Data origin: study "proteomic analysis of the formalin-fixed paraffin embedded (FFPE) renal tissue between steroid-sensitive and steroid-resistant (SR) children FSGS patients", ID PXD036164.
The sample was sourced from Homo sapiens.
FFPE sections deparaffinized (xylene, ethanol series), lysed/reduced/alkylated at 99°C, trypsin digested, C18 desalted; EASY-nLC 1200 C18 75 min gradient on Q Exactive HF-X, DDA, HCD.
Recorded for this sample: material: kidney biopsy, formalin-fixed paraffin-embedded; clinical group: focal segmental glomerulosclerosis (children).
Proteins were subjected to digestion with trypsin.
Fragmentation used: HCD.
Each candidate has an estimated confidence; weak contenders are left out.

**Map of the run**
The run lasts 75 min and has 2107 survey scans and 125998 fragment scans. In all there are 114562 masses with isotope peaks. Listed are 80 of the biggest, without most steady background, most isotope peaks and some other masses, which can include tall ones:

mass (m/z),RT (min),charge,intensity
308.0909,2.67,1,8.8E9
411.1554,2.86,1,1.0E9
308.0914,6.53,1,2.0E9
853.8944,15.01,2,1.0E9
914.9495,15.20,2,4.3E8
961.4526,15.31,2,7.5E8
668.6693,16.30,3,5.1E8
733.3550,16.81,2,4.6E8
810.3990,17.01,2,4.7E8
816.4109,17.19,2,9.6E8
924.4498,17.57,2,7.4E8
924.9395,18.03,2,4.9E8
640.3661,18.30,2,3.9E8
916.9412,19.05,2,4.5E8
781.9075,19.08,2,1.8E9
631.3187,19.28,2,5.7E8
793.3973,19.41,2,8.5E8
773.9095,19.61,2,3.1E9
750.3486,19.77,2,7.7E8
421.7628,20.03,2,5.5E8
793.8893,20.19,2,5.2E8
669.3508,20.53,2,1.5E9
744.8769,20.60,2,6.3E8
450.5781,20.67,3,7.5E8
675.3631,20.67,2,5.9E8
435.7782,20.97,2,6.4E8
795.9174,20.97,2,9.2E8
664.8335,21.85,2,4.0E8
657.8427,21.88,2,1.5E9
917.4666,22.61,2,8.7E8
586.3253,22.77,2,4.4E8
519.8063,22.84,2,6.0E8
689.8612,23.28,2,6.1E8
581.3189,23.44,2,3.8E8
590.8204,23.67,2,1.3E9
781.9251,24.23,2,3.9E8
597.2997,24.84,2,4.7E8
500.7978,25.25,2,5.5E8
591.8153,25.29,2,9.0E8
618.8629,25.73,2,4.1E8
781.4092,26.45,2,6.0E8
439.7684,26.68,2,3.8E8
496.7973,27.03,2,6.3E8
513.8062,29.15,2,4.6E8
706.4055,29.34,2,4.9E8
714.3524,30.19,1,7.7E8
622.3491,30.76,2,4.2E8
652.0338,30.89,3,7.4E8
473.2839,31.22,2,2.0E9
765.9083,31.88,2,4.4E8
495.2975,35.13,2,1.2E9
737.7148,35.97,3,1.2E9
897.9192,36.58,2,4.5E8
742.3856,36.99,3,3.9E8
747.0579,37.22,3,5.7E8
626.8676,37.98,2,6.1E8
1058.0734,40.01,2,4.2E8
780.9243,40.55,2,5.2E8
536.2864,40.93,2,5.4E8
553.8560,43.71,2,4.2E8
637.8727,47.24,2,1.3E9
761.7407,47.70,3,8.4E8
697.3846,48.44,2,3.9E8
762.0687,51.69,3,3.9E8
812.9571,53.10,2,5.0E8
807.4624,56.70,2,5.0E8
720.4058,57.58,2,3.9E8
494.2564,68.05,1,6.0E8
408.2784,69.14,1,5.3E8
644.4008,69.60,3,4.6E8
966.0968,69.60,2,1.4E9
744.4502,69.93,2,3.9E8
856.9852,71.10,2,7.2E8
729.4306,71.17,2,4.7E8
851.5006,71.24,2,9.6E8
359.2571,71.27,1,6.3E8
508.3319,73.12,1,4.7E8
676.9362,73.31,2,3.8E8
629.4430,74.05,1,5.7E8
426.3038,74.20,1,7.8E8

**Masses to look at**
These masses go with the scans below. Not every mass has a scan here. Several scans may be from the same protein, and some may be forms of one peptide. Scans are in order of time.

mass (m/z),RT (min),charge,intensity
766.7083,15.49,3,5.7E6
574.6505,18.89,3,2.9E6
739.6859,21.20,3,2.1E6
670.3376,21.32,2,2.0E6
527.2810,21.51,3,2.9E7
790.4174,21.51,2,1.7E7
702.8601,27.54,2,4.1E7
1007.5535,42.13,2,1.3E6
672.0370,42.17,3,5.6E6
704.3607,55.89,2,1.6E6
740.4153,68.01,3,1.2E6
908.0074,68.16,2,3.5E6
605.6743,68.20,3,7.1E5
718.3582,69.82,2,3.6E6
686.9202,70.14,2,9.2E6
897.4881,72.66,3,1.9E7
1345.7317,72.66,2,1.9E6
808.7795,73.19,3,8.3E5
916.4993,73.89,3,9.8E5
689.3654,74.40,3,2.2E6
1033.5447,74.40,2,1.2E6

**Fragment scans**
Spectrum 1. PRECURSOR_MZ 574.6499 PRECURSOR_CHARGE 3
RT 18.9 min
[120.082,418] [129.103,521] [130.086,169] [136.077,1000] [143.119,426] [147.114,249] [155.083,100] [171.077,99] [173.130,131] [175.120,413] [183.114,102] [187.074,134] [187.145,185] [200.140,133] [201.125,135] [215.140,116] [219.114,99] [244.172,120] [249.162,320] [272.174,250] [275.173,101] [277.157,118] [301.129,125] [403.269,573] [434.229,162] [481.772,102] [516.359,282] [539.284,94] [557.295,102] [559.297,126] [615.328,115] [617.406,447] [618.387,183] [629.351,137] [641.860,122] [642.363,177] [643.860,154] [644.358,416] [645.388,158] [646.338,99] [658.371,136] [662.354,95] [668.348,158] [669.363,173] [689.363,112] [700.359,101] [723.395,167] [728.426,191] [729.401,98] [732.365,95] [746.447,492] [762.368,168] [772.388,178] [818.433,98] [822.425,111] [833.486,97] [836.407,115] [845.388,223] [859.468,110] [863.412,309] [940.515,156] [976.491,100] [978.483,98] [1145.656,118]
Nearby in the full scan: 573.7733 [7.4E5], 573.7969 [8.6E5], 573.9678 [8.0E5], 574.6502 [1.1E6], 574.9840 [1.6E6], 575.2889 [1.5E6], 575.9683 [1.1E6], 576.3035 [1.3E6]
ID: YLYHGQTLETLGGK(+14.02)K (probable, 85%)
From: Transforming growth factor-beta-induced protein ig-h3 (TGFBI, Q15582)
Peaks accounted for: 136.077 [imm Y], 403.269 [y4], 129.103 [y1-H2O], 746.447 [y7], 617.406 [y6], 249.162 [a2], 863.412 [b7], 516.359 [y5], 147.114 [y1], 845.388 [b7-H2O], 728.426 [y7-H2O], 187.145 [TL-CO internal], 642.363 [y12++ M+1], 130.086 [y1-NH3], 762.368 [b6], 723.395 [y13++], 200.140 [GK(+14.02) internal], 641.860 [y12++], 1145.656 [y11], 277.157 [b2], 215.140 [TL internal], 976.491 [b8]

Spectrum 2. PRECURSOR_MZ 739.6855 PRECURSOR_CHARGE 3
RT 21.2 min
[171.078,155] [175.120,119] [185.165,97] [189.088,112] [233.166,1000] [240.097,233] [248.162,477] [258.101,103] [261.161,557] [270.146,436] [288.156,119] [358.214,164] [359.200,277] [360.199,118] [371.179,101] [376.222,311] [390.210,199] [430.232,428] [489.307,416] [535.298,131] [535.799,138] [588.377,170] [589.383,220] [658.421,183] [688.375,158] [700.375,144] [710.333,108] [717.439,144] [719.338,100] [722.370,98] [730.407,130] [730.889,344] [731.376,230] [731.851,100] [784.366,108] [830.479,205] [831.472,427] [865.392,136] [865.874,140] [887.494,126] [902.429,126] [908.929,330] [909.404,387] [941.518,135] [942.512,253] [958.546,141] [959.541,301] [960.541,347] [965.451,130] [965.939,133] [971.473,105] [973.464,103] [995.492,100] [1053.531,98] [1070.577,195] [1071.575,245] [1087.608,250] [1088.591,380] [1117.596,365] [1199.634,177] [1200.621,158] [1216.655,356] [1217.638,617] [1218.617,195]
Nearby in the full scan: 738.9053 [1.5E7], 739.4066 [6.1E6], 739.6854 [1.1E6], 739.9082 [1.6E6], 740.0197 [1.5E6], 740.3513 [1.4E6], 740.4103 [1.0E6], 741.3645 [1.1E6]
ID: STVISYEC(+57.02)C(+57.02)PGYEK(+14.02)VPGEK (outside chance, 30%); or STVISYEC(+57.02)C(+57.02)PGYE(+14.02)KVPGEK (outside chance, 10%)
From: Transforming growth factor-beta-induced protein ig-h3 (TGFBI, Q15582), if the peptide is right
Peaks accounted for (best match): 270.146 [b3-H2O], 430.232 [y4], 1117.596 [y10], 171.078 [b2-H2O], 865.392 [y14++], 965.451 [y16++], 288.156 [b3], 189.088 [b2], 710.333 [y12-H2O++], 719.338 [y12++]

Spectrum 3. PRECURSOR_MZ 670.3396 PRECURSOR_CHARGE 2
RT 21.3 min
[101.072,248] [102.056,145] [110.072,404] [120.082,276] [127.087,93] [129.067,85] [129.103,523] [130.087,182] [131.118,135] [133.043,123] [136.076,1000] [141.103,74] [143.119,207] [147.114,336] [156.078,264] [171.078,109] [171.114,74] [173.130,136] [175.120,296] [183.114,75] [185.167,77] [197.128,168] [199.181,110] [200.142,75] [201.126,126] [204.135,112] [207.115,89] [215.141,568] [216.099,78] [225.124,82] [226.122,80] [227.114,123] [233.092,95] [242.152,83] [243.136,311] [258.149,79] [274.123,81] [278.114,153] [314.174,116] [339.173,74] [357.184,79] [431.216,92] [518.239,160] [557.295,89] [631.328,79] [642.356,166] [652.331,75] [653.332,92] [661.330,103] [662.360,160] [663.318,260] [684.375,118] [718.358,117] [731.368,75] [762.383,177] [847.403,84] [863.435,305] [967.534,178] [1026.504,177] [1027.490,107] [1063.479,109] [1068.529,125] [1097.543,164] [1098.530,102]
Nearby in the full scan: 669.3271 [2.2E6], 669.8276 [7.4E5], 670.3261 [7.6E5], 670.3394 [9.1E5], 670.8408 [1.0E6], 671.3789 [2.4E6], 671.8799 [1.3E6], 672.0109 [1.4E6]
ID: ELAYTVC(+57.02)QEVK (secure, 99%)
From: Tryptophan--tRNA ligase, mitochondrial (WARS2, Q9UGM6)
Peaks accounted for: 136.076 [imm Y], 215.141 [a2], 129.103 [y1-H2O], 147.114 [y1], 243.136 [b2], 863.435 [y7], 663.318 [y5], 101.072 [imm Q], 130.087 [y1-NH3], 762.383 [y6], 1026.504 [y8], 1097.543 [y9], 102.056 [a1], 133.043 [imm C(cam)], 314.174 [b3], 661.330 [precursor-H2O++], 225.124 [b2-H2O]

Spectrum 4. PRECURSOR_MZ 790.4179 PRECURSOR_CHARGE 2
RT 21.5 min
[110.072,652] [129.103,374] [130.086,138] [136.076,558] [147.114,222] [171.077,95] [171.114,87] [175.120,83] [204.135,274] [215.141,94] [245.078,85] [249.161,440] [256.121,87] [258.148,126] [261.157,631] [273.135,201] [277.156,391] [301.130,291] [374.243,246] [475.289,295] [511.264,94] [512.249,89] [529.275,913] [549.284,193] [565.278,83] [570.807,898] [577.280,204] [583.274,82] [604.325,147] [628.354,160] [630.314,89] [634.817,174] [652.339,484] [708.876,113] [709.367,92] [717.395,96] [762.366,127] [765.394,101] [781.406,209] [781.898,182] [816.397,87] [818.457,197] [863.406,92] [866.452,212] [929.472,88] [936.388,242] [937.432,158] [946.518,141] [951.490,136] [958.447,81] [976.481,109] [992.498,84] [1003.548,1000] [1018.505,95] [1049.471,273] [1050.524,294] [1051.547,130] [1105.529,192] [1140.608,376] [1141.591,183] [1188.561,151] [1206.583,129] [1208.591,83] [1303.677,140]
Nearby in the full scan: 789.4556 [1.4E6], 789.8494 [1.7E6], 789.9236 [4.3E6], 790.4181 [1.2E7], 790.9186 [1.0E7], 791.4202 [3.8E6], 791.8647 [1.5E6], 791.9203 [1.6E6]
Relative to scan 1, the neutral mass is about 142.11 Da lighter. Recurring here: scan 1's b2, b6, b7, b8 and y1. Shifted by that mass, divided by the ion's charge: that scan's y4 to 261.157 (y3 here), y5 to 374.243 (y4 here), y6 to 475.289 (y5 here), y11 to 1003.548 (y10 here), y12++ to 570.807 (y11++ here).
ID: YLYHGQTLETLGGK (secure, 99%)
From: Transforming growth factor-beta-induced protein ig-h3 (TGFBI, Q15582)
Peaks accounted for: 1003.548 [y10], 570.807 [y11++], 110.072 [imm H], 261.157 [y3], 136.076 [imm Y], 652.339 [y12++], 249.161 [a2], 277.156 [b2], 1140.608 [y11], 129.103 [y1-H2O], 475.289 [y5], 301.130 [YH internal], 204.135 [y2], 374.243 [y4], 147.114 [y1], 781.406 [precursor-H2O++], 577.280 [b4], 273.135 [YH-CO internal], 818.457 [y8], 549.284 [a4], 1105.529 [b9], 781.898 [precursor-NH3++], 1188.561 [b10-H2O], 604.325 [y6], 946.518 [y9], 1303.677 [y12], 130.086 [y1-NH3], 1206.583 [b10], 762.366 [b6], 708.876 [y13++], 976.481 [b8], 215.141 [TL internal], 863.406 [b7], 171.114 [LG internal]

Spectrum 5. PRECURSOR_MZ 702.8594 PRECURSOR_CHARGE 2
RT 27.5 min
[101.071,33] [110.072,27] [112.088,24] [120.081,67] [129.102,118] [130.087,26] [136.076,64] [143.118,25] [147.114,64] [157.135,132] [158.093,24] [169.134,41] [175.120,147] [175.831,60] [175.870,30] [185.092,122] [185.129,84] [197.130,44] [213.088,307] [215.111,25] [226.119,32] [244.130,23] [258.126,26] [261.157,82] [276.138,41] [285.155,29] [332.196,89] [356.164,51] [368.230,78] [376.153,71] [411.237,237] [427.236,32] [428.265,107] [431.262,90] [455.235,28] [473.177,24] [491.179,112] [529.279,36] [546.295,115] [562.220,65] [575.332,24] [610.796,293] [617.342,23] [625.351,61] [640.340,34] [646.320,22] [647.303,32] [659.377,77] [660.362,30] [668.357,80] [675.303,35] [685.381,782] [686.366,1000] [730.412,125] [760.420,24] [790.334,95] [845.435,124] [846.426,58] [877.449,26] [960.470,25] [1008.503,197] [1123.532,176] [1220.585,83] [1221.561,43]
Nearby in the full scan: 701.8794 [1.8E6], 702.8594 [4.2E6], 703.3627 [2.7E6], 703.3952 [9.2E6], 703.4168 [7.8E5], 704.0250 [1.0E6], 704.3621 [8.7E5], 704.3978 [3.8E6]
ID: LAPDYDALDVANK (secure, 99%)
From: Large ribosomal subunit protein uL23 (RPL23A, P62750)
Peaks accounted for: 610.796 [y11++], 1008.503 [y9], 1123.532 [y10], 157.135 [a2], 730.412 [y7], 845.435 [y8], 129.102 [y1-H2O], 546.295 [y5], 491.179 [PDYD internal], 431.262 [y4], 332.196 [y3], 185.129 [b2], 1220.585 [y11], 261.157 [y2], 659.377 [y6], 376.153 [PDY internal], 562.220 [PDYDA internal], 147.114 [y1], 136.076 [imm Y], 675.303 [b6], 647.303 [a6], 285.155 [VAN internal], 130.087 [y1-NH3], 244.130 [y2-NH3], 646.320 [y12++]

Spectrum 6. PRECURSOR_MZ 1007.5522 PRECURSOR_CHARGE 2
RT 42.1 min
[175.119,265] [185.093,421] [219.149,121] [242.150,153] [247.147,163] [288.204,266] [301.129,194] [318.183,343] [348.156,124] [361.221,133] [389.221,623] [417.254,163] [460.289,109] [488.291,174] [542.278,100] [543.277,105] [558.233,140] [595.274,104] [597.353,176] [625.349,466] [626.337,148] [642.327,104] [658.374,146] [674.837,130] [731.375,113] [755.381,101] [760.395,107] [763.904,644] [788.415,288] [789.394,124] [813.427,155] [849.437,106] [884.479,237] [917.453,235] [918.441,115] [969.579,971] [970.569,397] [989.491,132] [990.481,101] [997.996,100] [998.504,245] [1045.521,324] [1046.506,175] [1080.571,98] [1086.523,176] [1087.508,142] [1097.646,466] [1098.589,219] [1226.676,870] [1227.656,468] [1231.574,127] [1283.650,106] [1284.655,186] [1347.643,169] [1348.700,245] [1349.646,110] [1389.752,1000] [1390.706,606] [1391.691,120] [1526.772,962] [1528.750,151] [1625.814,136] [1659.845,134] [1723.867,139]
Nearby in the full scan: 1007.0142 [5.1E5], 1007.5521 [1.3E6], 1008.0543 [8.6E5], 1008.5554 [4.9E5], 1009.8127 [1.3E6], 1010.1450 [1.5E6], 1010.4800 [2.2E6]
ID: FVAAVHYEQPTIQIELR (secure, 99%)
From: Tumor-associated calcium signal transducer 2 (TACSTD2, P09758)
Peaks accounted for: 1389.752 [y11], 969.579 [y8], 1526.772 [y12], 1226.676 [y10], 763.904 [y12++], 389.221 [b4], 625.349 [b6], 1097.646 [y9], 318.183 [b3], 1045.521 [b9], 788.415 [b7], 288.204 [y2], 175.119 [y1], 884.479 [y15++], 917.453 [b8], 301.129 [HY internal], 597.353 [a6], 488.291 [b5], 417.254 [y3], 247.147 [b2], 813.427 [y13++], 242.150 [IQ internal], 558.233 [HYEQ internal], 219.149 [a2], 755.381 [y12-NH3++]

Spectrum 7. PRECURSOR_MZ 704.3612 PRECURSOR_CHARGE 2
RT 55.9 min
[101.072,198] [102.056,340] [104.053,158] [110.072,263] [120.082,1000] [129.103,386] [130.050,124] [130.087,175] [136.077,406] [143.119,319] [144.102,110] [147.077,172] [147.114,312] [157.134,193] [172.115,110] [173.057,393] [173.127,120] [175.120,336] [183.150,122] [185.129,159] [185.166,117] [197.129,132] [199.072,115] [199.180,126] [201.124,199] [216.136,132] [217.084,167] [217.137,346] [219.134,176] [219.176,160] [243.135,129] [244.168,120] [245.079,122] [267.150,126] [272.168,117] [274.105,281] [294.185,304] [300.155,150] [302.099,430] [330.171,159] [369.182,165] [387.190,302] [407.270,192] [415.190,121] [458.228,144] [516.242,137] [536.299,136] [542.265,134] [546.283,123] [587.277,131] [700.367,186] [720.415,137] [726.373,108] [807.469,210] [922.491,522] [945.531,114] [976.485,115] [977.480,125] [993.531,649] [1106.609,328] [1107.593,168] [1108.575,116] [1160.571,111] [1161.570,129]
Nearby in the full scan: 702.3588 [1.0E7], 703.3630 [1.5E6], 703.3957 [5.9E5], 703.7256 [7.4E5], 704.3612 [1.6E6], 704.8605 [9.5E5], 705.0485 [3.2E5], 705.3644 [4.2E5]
ID: GDELADSALEIFK (secure, 99%)
From: Transforming growth factor-beta-induced protein ig-h3 (TGFBI, Q15582)
Peaks accounted for: 120.082 [imm F], 993.531 [y9], 922.491 [y8], 302.099 [b3], 173.057 [b2], 129.103 [y1-H2O], 102.056 [imm E], 1106.609 [y10], 147.114 [y1], 294.185 [y2], 387.190 [a4], 274.105 [a3], 807.469 [y7], 407.270 [y3], 130.087 [y1-NH3], 300.155 [LAD internal], 720.415 [y6], 536.299 [y4], 977.480 [y9-NH3 M+1], 415.190 [b4], 976.485 [y9-NH3]

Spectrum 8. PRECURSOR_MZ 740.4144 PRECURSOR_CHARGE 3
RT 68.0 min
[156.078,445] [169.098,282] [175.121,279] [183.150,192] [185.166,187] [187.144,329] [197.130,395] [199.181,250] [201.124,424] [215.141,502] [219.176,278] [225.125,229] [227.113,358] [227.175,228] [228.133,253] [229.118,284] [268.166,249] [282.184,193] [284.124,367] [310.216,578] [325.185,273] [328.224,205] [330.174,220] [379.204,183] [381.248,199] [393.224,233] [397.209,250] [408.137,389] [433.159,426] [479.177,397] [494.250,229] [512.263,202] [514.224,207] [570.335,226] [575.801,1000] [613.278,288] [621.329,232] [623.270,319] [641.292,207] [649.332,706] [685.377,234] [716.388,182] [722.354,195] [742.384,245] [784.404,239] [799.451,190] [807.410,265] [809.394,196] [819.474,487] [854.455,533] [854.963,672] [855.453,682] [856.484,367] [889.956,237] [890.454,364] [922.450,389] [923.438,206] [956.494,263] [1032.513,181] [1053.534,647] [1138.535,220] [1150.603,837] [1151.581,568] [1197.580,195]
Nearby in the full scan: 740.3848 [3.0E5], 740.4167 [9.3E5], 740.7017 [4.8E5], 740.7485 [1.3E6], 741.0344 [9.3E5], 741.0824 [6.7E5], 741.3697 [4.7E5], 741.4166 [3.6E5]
ID: LTLLAPLNSVFKDGTPPIDAH (probable, 90%)
From: Transforming growth factor-beta-induced protein ig-h3 (TGFBI, Q15582)
Peaks accounted for: 649.332 [y6], 854.963 [y16++ M+1], 310.216 [b3-H2O], 854.455 [y16++], 215.141 [b2], 156.078 [y1], 197.130 [b2-H2O], 890.454 [y17++ M+1], 227.113 [y2], 187.144 [a2], 807.410 [y8], 397.209 [PIDA internal], 889.956 [y17++], 328.224 [b3], 1197.580 [y11], 282.184 [LAP internal], 1032.513 [y10-H2O]

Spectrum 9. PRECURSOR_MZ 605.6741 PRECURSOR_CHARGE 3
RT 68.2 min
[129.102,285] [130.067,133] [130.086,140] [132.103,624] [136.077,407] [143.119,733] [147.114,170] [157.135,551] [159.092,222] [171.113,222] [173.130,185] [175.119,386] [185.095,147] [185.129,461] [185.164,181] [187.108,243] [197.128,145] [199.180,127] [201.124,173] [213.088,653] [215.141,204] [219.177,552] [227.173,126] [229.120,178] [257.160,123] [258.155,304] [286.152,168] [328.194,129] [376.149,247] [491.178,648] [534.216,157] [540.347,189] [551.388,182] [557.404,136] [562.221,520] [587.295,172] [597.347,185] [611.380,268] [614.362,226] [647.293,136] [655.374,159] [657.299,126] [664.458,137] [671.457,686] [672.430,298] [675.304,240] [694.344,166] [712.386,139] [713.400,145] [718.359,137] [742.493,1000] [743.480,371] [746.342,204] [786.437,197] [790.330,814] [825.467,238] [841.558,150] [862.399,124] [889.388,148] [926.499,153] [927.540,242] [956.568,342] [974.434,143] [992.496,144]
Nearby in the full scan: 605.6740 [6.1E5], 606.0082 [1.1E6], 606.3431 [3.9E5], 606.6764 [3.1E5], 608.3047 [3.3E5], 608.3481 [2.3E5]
Compared with scan 5, this peptide measures about 410.30 Da heavier. The peaks in common include that scan's b2 and b6. Moved by the same mass: that scan's y1 to 557.404 (y5 here), y2 to 671.457 (y6 here), y3 to 742.493 (y7 here), y4 to 841.558 (y8 here).
ID: LAPDYDALDVANK(+14.02)IGII (probable, 85%)
From: Large ribosomal subunit protein uL23 (RPL23A, P62750)
Peaks accounted for: 742.493 [y7], 671.457 [y6], 491.178 [PDYD internal], 132.103 [y1], 157.135 [a2], 562.221 [PDYDA internal], 185.129 [b2], 136.077 [imm Y], 956.568 [y9], 675.304 [b6], 746.342 [b7], 841.558 [y8], 974.434 [b9], 557.404 [y5], 657.299 [b6-H2O]

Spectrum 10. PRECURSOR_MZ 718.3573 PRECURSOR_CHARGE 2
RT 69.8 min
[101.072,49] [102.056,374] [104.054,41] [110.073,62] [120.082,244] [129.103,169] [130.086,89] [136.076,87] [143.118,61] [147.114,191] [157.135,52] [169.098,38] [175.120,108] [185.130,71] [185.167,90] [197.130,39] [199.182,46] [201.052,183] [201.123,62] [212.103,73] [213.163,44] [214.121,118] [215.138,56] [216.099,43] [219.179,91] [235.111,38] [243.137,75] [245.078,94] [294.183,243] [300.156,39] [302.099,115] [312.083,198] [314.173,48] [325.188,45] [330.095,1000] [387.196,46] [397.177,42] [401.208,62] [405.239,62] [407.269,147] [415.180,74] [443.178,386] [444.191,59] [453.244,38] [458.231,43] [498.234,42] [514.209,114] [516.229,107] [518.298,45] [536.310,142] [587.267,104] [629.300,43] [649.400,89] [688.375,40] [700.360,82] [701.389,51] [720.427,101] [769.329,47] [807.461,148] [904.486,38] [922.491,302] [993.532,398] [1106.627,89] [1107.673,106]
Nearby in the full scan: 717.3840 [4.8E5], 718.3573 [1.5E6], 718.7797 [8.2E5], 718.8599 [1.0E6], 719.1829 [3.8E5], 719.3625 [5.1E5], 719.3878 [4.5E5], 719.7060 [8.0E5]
Against scan 7, this peptide measures about 27.99 Da heavier. Shared peaks include scan 7's y2, y3, y4, y6, y7, y8, y9 and y10. Moved by the same mass: scan 7's b2 to 201.052, b3 to 330.095, b4 to 443.178.
ID: (+27.99)-GDELADSALEIFK (probable, 85%)
From: Transforming growth factor-beta-induced protein ig-h3 (TGFBI, Q15582)
Peaks accounted for: 330.095 [b3], 993.532 [y9], 443.178 [b4], 102.056 [imm E], 922.491 [y8], 120.082 [imm F], 294.183 [y2], 312.083 [b3-H2O], 147.114 [y1], 201.052 [b2], 129.103 [y1-H2O], 807.461 [y7], 407.269 [y3], 536.310 [y4], 302.099 [a3], 514.209 [b5], 720.427 [y6], 245.078 [DE internal], 130.086 [y1-NH3], 1106.627 [y10], 649.400 [y5], 243.137 [EL internal], 185.130 [LA internal], 401.208 [SALE internal], 157.135 [LA-CO internal], 314.173 [ELA internal], 518.298 [y4-H2O], 300.156 [LAD internal], 904.486 [y8-H2O]

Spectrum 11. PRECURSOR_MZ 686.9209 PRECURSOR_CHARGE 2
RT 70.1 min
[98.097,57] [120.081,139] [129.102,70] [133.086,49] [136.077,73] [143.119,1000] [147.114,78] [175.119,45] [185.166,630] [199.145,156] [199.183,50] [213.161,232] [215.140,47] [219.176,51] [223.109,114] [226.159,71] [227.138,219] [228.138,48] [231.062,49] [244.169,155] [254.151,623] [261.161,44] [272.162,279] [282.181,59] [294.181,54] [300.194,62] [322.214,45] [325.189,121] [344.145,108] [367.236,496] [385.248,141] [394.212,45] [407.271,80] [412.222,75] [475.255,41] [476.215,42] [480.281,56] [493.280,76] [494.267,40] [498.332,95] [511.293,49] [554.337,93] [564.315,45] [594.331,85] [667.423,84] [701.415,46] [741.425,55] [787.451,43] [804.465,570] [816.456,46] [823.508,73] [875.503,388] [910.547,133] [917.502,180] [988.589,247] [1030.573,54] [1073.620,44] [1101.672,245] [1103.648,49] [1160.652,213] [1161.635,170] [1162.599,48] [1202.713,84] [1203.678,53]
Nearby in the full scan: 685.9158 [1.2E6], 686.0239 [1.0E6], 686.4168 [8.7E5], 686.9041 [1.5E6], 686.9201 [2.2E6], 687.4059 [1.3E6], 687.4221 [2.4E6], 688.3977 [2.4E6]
ID: (+57.02)-LTLLAPLNSVFK (probable, 85%)
From: Transforming growth factor-beta-induced protein ig-h3 (TGFBI, Q15582)
Peaks accounted for: 143.119 [a1], 254.151 [b2-H2O], 804.465 [y7], 367.236 [b3-H2O], 875.503 [y8], 272.162 [b2], 988.589 [y9], 1101.672 [y10], 244.169 [a2], 385.248 [b3], 120.081 [imm F], 325.189 [PLN internal], 498.332 [b4], 594.331 [y5], 1202.713 [y11], 147.114 [y1], 412.222 [PLNS internal], 129.102 [y1-H2O], 282.181 [LAP internal], 480.281 [y4], 294.181 [y2], 511.293 [PLNSV internal], 228.138 [LN internal], 215.140 [TL internal]

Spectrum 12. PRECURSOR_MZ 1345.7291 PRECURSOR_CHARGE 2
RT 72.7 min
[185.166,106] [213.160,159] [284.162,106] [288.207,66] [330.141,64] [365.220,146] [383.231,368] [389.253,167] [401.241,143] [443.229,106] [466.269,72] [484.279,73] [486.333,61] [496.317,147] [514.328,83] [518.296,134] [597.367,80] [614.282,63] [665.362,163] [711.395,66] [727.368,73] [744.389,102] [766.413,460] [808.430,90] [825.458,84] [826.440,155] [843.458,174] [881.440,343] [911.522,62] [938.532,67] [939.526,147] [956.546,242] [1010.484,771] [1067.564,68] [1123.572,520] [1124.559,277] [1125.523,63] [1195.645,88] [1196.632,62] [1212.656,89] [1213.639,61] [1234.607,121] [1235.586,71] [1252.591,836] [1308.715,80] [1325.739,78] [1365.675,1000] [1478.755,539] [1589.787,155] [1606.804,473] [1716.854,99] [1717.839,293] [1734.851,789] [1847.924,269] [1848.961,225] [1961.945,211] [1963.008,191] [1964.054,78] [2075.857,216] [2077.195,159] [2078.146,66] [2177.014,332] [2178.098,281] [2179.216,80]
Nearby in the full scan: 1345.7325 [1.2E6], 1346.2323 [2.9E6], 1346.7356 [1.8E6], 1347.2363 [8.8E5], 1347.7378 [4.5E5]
ID: VISTITNNIQQIIEIEDTFETLR (secure, 99%)
From: Transforming growth factor-beta-induced protein ig-h3 (TGFBI, Q15582)
Peaks accounted for: 1365.675 [y11], 1252.591 [y10], 1010.484 [y8], 1478.755 [y12], 1123.572 [y9], 1606.804 [y13], 766.413 [y6], 383.231 [b4-H2O], 881.440 [y7], 1717.839 [y14-NH3], 956.546 [b9], 843.458 [b8], 389.253 [y3], 665.362 [y5], 213.160 [b2], 826.440 [b8-NH3], 1589.787 [y13-NH3], 496.317 [b5-H2O], 939.526 [b9-NH3], 401.241 [b4], 518.296 [y4], 1234.607 [y10-H2O], 185.166 [a2], 443.229 [ITNN internal], 1716.854 [y14-H2O], 1212.656 [b11], 1195.645 [b11-NH3], 825.458 [b8-H2O], 514.328 [b5], 1308.715 [b12-NH3], 597.367 [b6-H2O], 1325.739 [b12], 484.279 [QIIE internal], 1235.586 [y10-NH3], 1067.564 [b10-NH3], 938.532 [b9-H2O], 711.395 [b7-H2O], 288.207 [y2], 330.141 [TNN internal], 486.333 [a5]

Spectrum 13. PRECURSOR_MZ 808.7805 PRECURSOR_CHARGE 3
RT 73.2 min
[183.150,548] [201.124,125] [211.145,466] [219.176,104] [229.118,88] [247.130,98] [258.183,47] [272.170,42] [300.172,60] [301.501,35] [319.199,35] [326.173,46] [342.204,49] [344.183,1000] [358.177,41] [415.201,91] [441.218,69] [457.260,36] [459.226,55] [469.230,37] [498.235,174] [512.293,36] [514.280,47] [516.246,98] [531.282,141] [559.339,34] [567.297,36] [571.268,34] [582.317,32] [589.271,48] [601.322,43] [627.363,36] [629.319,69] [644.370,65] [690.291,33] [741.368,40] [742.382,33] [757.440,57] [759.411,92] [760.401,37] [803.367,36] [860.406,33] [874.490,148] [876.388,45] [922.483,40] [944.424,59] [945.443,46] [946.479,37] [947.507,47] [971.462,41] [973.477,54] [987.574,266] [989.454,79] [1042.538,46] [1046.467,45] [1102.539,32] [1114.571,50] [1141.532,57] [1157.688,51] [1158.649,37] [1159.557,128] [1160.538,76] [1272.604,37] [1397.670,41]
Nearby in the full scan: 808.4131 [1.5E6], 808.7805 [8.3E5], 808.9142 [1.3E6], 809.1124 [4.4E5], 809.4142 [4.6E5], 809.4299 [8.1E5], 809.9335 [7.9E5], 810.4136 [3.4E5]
ID: no confident match

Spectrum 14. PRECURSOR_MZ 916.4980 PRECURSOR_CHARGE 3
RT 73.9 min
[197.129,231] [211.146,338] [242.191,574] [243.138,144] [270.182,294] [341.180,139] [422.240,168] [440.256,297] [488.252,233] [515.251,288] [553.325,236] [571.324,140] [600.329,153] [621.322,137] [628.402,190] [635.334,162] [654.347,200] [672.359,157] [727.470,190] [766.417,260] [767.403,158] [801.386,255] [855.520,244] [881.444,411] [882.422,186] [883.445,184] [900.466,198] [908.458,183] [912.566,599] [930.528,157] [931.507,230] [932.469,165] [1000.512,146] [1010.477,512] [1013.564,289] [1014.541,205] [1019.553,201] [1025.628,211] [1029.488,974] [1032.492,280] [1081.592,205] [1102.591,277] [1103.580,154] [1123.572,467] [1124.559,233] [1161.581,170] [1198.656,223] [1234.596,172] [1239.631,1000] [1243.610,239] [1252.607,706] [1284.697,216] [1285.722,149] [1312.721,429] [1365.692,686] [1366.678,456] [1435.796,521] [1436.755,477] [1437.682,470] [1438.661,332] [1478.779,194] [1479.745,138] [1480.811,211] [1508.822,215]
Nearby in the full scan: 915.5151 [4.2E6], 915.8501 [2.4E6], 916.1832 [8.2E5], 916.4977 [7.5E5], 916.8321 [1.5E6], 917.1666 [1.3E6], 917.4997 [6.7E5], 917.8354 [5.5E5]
ID: (+57.02)-VISTITNNIQQIIEIEDTFETLR (outside chance, 30%)
From: Transforming growth factor-beta-induced protein ig-h3 (TGFBI, Q15582), if the peptide is right
Peaks accounted for: 1239.631 [y21++], 1252.607 [y10], 1365.692 [y11], 242.191 [a2], 1010.477 [y8], 1123.572 [y9], 881.444 [y7], 440.256 [b4-H2O], 270.182 [b2], 1013.564 [b9], 766.417 [y6], 553.325 [b5-H2O], 900.466 [b8], 1478.779 [y12], 883.445 [b8-NH3], 1234.596 [y10-H2O]

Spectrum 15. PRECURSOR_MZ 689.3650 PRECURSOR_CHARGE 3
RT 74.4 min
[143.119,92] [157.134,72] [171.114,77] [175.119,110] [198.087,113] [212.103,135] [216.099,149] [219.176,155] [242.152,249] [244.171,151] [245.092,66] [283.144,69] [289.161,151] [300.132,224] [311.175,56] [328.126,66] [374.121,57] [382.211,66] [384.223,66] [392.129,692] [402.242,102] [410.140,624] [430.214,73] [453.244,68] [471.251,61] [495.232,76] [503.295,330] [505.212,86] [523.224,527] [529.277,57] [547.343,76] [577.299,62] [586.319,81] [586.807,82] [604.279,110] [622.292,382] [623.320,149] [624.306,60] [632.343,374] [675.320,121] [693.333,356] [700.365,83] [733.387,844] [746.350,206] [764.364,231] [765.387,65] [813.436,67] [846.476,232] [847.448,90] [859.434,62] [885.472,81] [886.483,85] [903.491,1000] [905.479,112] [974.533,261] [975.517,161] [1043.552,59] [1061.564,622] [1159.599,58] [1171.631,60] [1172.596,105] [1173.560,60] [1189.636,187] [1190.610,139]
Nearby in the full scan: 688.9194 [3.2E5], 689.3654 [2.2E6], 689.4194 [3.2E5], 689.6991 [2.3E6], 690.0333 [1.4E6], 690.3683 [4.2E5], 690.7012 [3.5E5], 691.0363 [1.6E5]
ID: (+27.99)-FSM(+15.99)LVAAIQSAGLTETLNR (probable, 85%)
From: Transforming growth factor-beta-induced protein ig-h3 (TGFBI, Q15582)
Peaks accounted for: 903.491 [y8], 733.387 [y6], 392.129 [b3-H2O], 410.140 [b3], 1061.564 [y10], 523.224 [b4], 622.292 [b5], 632.343 [y5], 693.333 [b6], 503.295 [y4], 974.533 [y9], 242.152 [IQ internal], 846.476 [y7], 764.364 [b7], 746.350 [b7-H2O], 1189.636 [y11], 289.161 [y2], 216.099 [QS internal], 675.320 [b6-H2O], 198.087 [QS-H2O internal], 175.119 [y1], 604.279 [b5-H2O], 1172.596 [y11-NH3], 402.242 [y3], 143.119 [VA-CO internal], 505.212 [b4-H2O], 886.483 [y8-H2O M+1], 700.365 [b7-CH4SO], 586.807 [y11-NH3++], 885.472 [y8-H2O], 171.114 [VA internal], 495.232 [a4], 245.092 [b2-H2O], 384.223 [AAIQ internal], 859.434 [b8-H2O], 1043.552 [y10-H2O]

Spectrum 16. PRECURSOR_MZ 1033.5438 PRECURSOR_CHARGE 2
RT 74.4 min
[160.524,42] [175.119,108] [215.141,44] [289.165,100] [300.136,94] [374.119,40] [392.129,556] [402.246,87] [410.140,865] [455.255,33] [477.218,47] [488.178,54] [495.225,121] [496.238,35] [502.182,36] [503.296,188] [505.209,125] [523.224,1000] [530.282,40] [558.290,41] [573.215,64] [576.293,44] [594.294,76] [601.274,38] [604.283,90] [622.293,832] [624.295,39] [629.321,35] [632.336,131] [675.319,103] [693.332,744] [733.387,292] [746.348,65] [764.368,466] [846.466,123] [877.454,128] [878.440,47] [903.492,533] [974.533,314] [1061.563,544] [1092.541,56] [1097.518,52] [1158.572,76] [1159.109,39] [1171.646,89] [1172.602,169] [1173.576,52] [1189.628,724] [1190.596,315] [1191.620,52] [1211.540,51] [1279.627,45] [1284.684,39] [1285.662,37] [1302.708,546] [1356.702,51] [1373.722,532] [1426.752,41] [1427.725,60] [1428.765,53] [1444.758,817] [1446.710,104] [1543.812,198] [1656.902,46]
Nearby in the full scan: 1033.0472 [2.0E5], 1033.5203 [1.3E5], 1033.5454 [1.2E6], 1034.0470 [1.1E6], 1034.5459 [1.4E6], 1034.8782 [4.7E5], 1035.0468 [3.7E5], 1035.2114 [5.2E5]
The same neutral mass as scan 15, in a different charge state and at about the same time. The peaks in common include that scan's y4, y5, y6, y7, y8, y9, y10 and y11.
ID: (+27.99)-FSM(+15.99)LVAAIQSAGLTETLNR (probable, 85%)
From: Transforming growth factor-beta-induced protein ig-h3 (TGFBI, Q15582)
Peaks accounted for: 523.224 [b4], 410.140 [b3], 622.293 [b5], 693.332 [b6], 1189.628 [y11], 392.129 [b3-H2O], 1302.708 [y12], 1061.563 [y10], 903.492 [y8], 764.368 [b7], 974.533 [y9], 733.387 [y6], 503.296 [y4], 1172.602 [y11-NH3], 632.336 [y5], 877.454 [b8], 505.209 [b4-H2O], 846.466 [y7], 495.225 [a4], 175.119 [y1], 675.319 [b6-H2O], 289.165 [y2], 604.283 [b5-H2O], 402.246 [y3], 594.294 [a5], 746.348 [b7-H2O], 1092.541 [b10], 1356.702 [y13-NH3], 215.141 [LT internal], 1426.752 [y14-H2O], 1284.684 [y12-H2O], 1285.662 [y12-NH3]

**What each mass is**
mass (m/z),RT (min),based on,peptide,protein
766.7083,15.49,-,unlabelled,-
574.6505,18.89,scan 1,YLYHGQTLETLGGK(+14.02)K,TGFBI
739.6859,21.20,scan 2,STVISYEC(+57.02)C(+57.02)PGYEK(+14.02)VPGEK (only a guess),"TGFBI, if the peptide is right"
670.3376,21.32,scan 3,ELAYTVC(+57.02)QEVK,WARS2
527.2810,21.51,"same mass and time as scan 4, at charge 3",YLYHGQTLETLGGK,TGFBI
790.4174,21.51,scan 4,YLYHGQTLETLGGK,TGFBI
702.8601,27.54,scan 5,LAPDYDALDVANK,RPL23A
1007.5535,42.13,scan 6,FVAAVHYEQPTIQIELR,TACSTD2
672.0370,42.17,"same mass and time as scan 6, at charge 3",FVAAVHYEQPTIQIELR,TACSTD2
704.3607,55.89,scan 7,GDELADSALEIFK,TGFBI
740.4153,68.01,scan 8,LTLLAPLNSVFKDGTPPIDAH,TGFBI
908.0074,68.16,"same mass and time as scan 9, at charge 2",LAPDYDALDVANK(+14.02)IGII,RPL23A
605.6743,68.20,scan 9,LAPDYDALDVANK(+14.02)IGII,RPL23A
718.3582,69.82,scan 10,(+27.99)-GDELADSALEIFK,TGFBI
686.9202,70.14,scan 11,(+57.02)-LTLLAPLNSVFK,TGFBI
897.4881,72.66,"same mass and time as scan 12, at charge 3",VISTITNNIQQIIEIEDTFETLR,TGFBI
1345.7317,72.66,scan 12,VISTITNNIQQIIEIEDTFETLR,TGFBI
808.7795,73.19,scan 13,unlabelled,-
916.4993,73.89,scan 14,(+57.02)-VISTITNNIQQIIEIEDTFETLR (only a guess),"TGFBI, if the peptide is right"
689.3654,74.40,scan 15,(+27.99)-FSM(+15.99)LVAAIQSAGLTETLNR,TGFBI
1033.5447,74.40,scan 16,(+27.99)-FSM(+15.99)LVAAIQSAGLTETLNR,TGFBI

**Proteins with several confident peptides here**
- Scans 1, 4, 7, 8, 10, 11, 12, 15 and 16: 7 peptides of Transforming growth factor-beta-induced protein ig-h3 (TGFBI, Q15582). These scans cover residues 235-257, 410-430, 448-462, 515-533 and 643-655 of its 683 residues. Scans 2 and 14 may belong here too.
- Scans 5 and 9: 2 peptides of Large ribosomal subunit protein uL23 (RPL23A, P62750). These scans cover residues 140-156 of its 156 residues.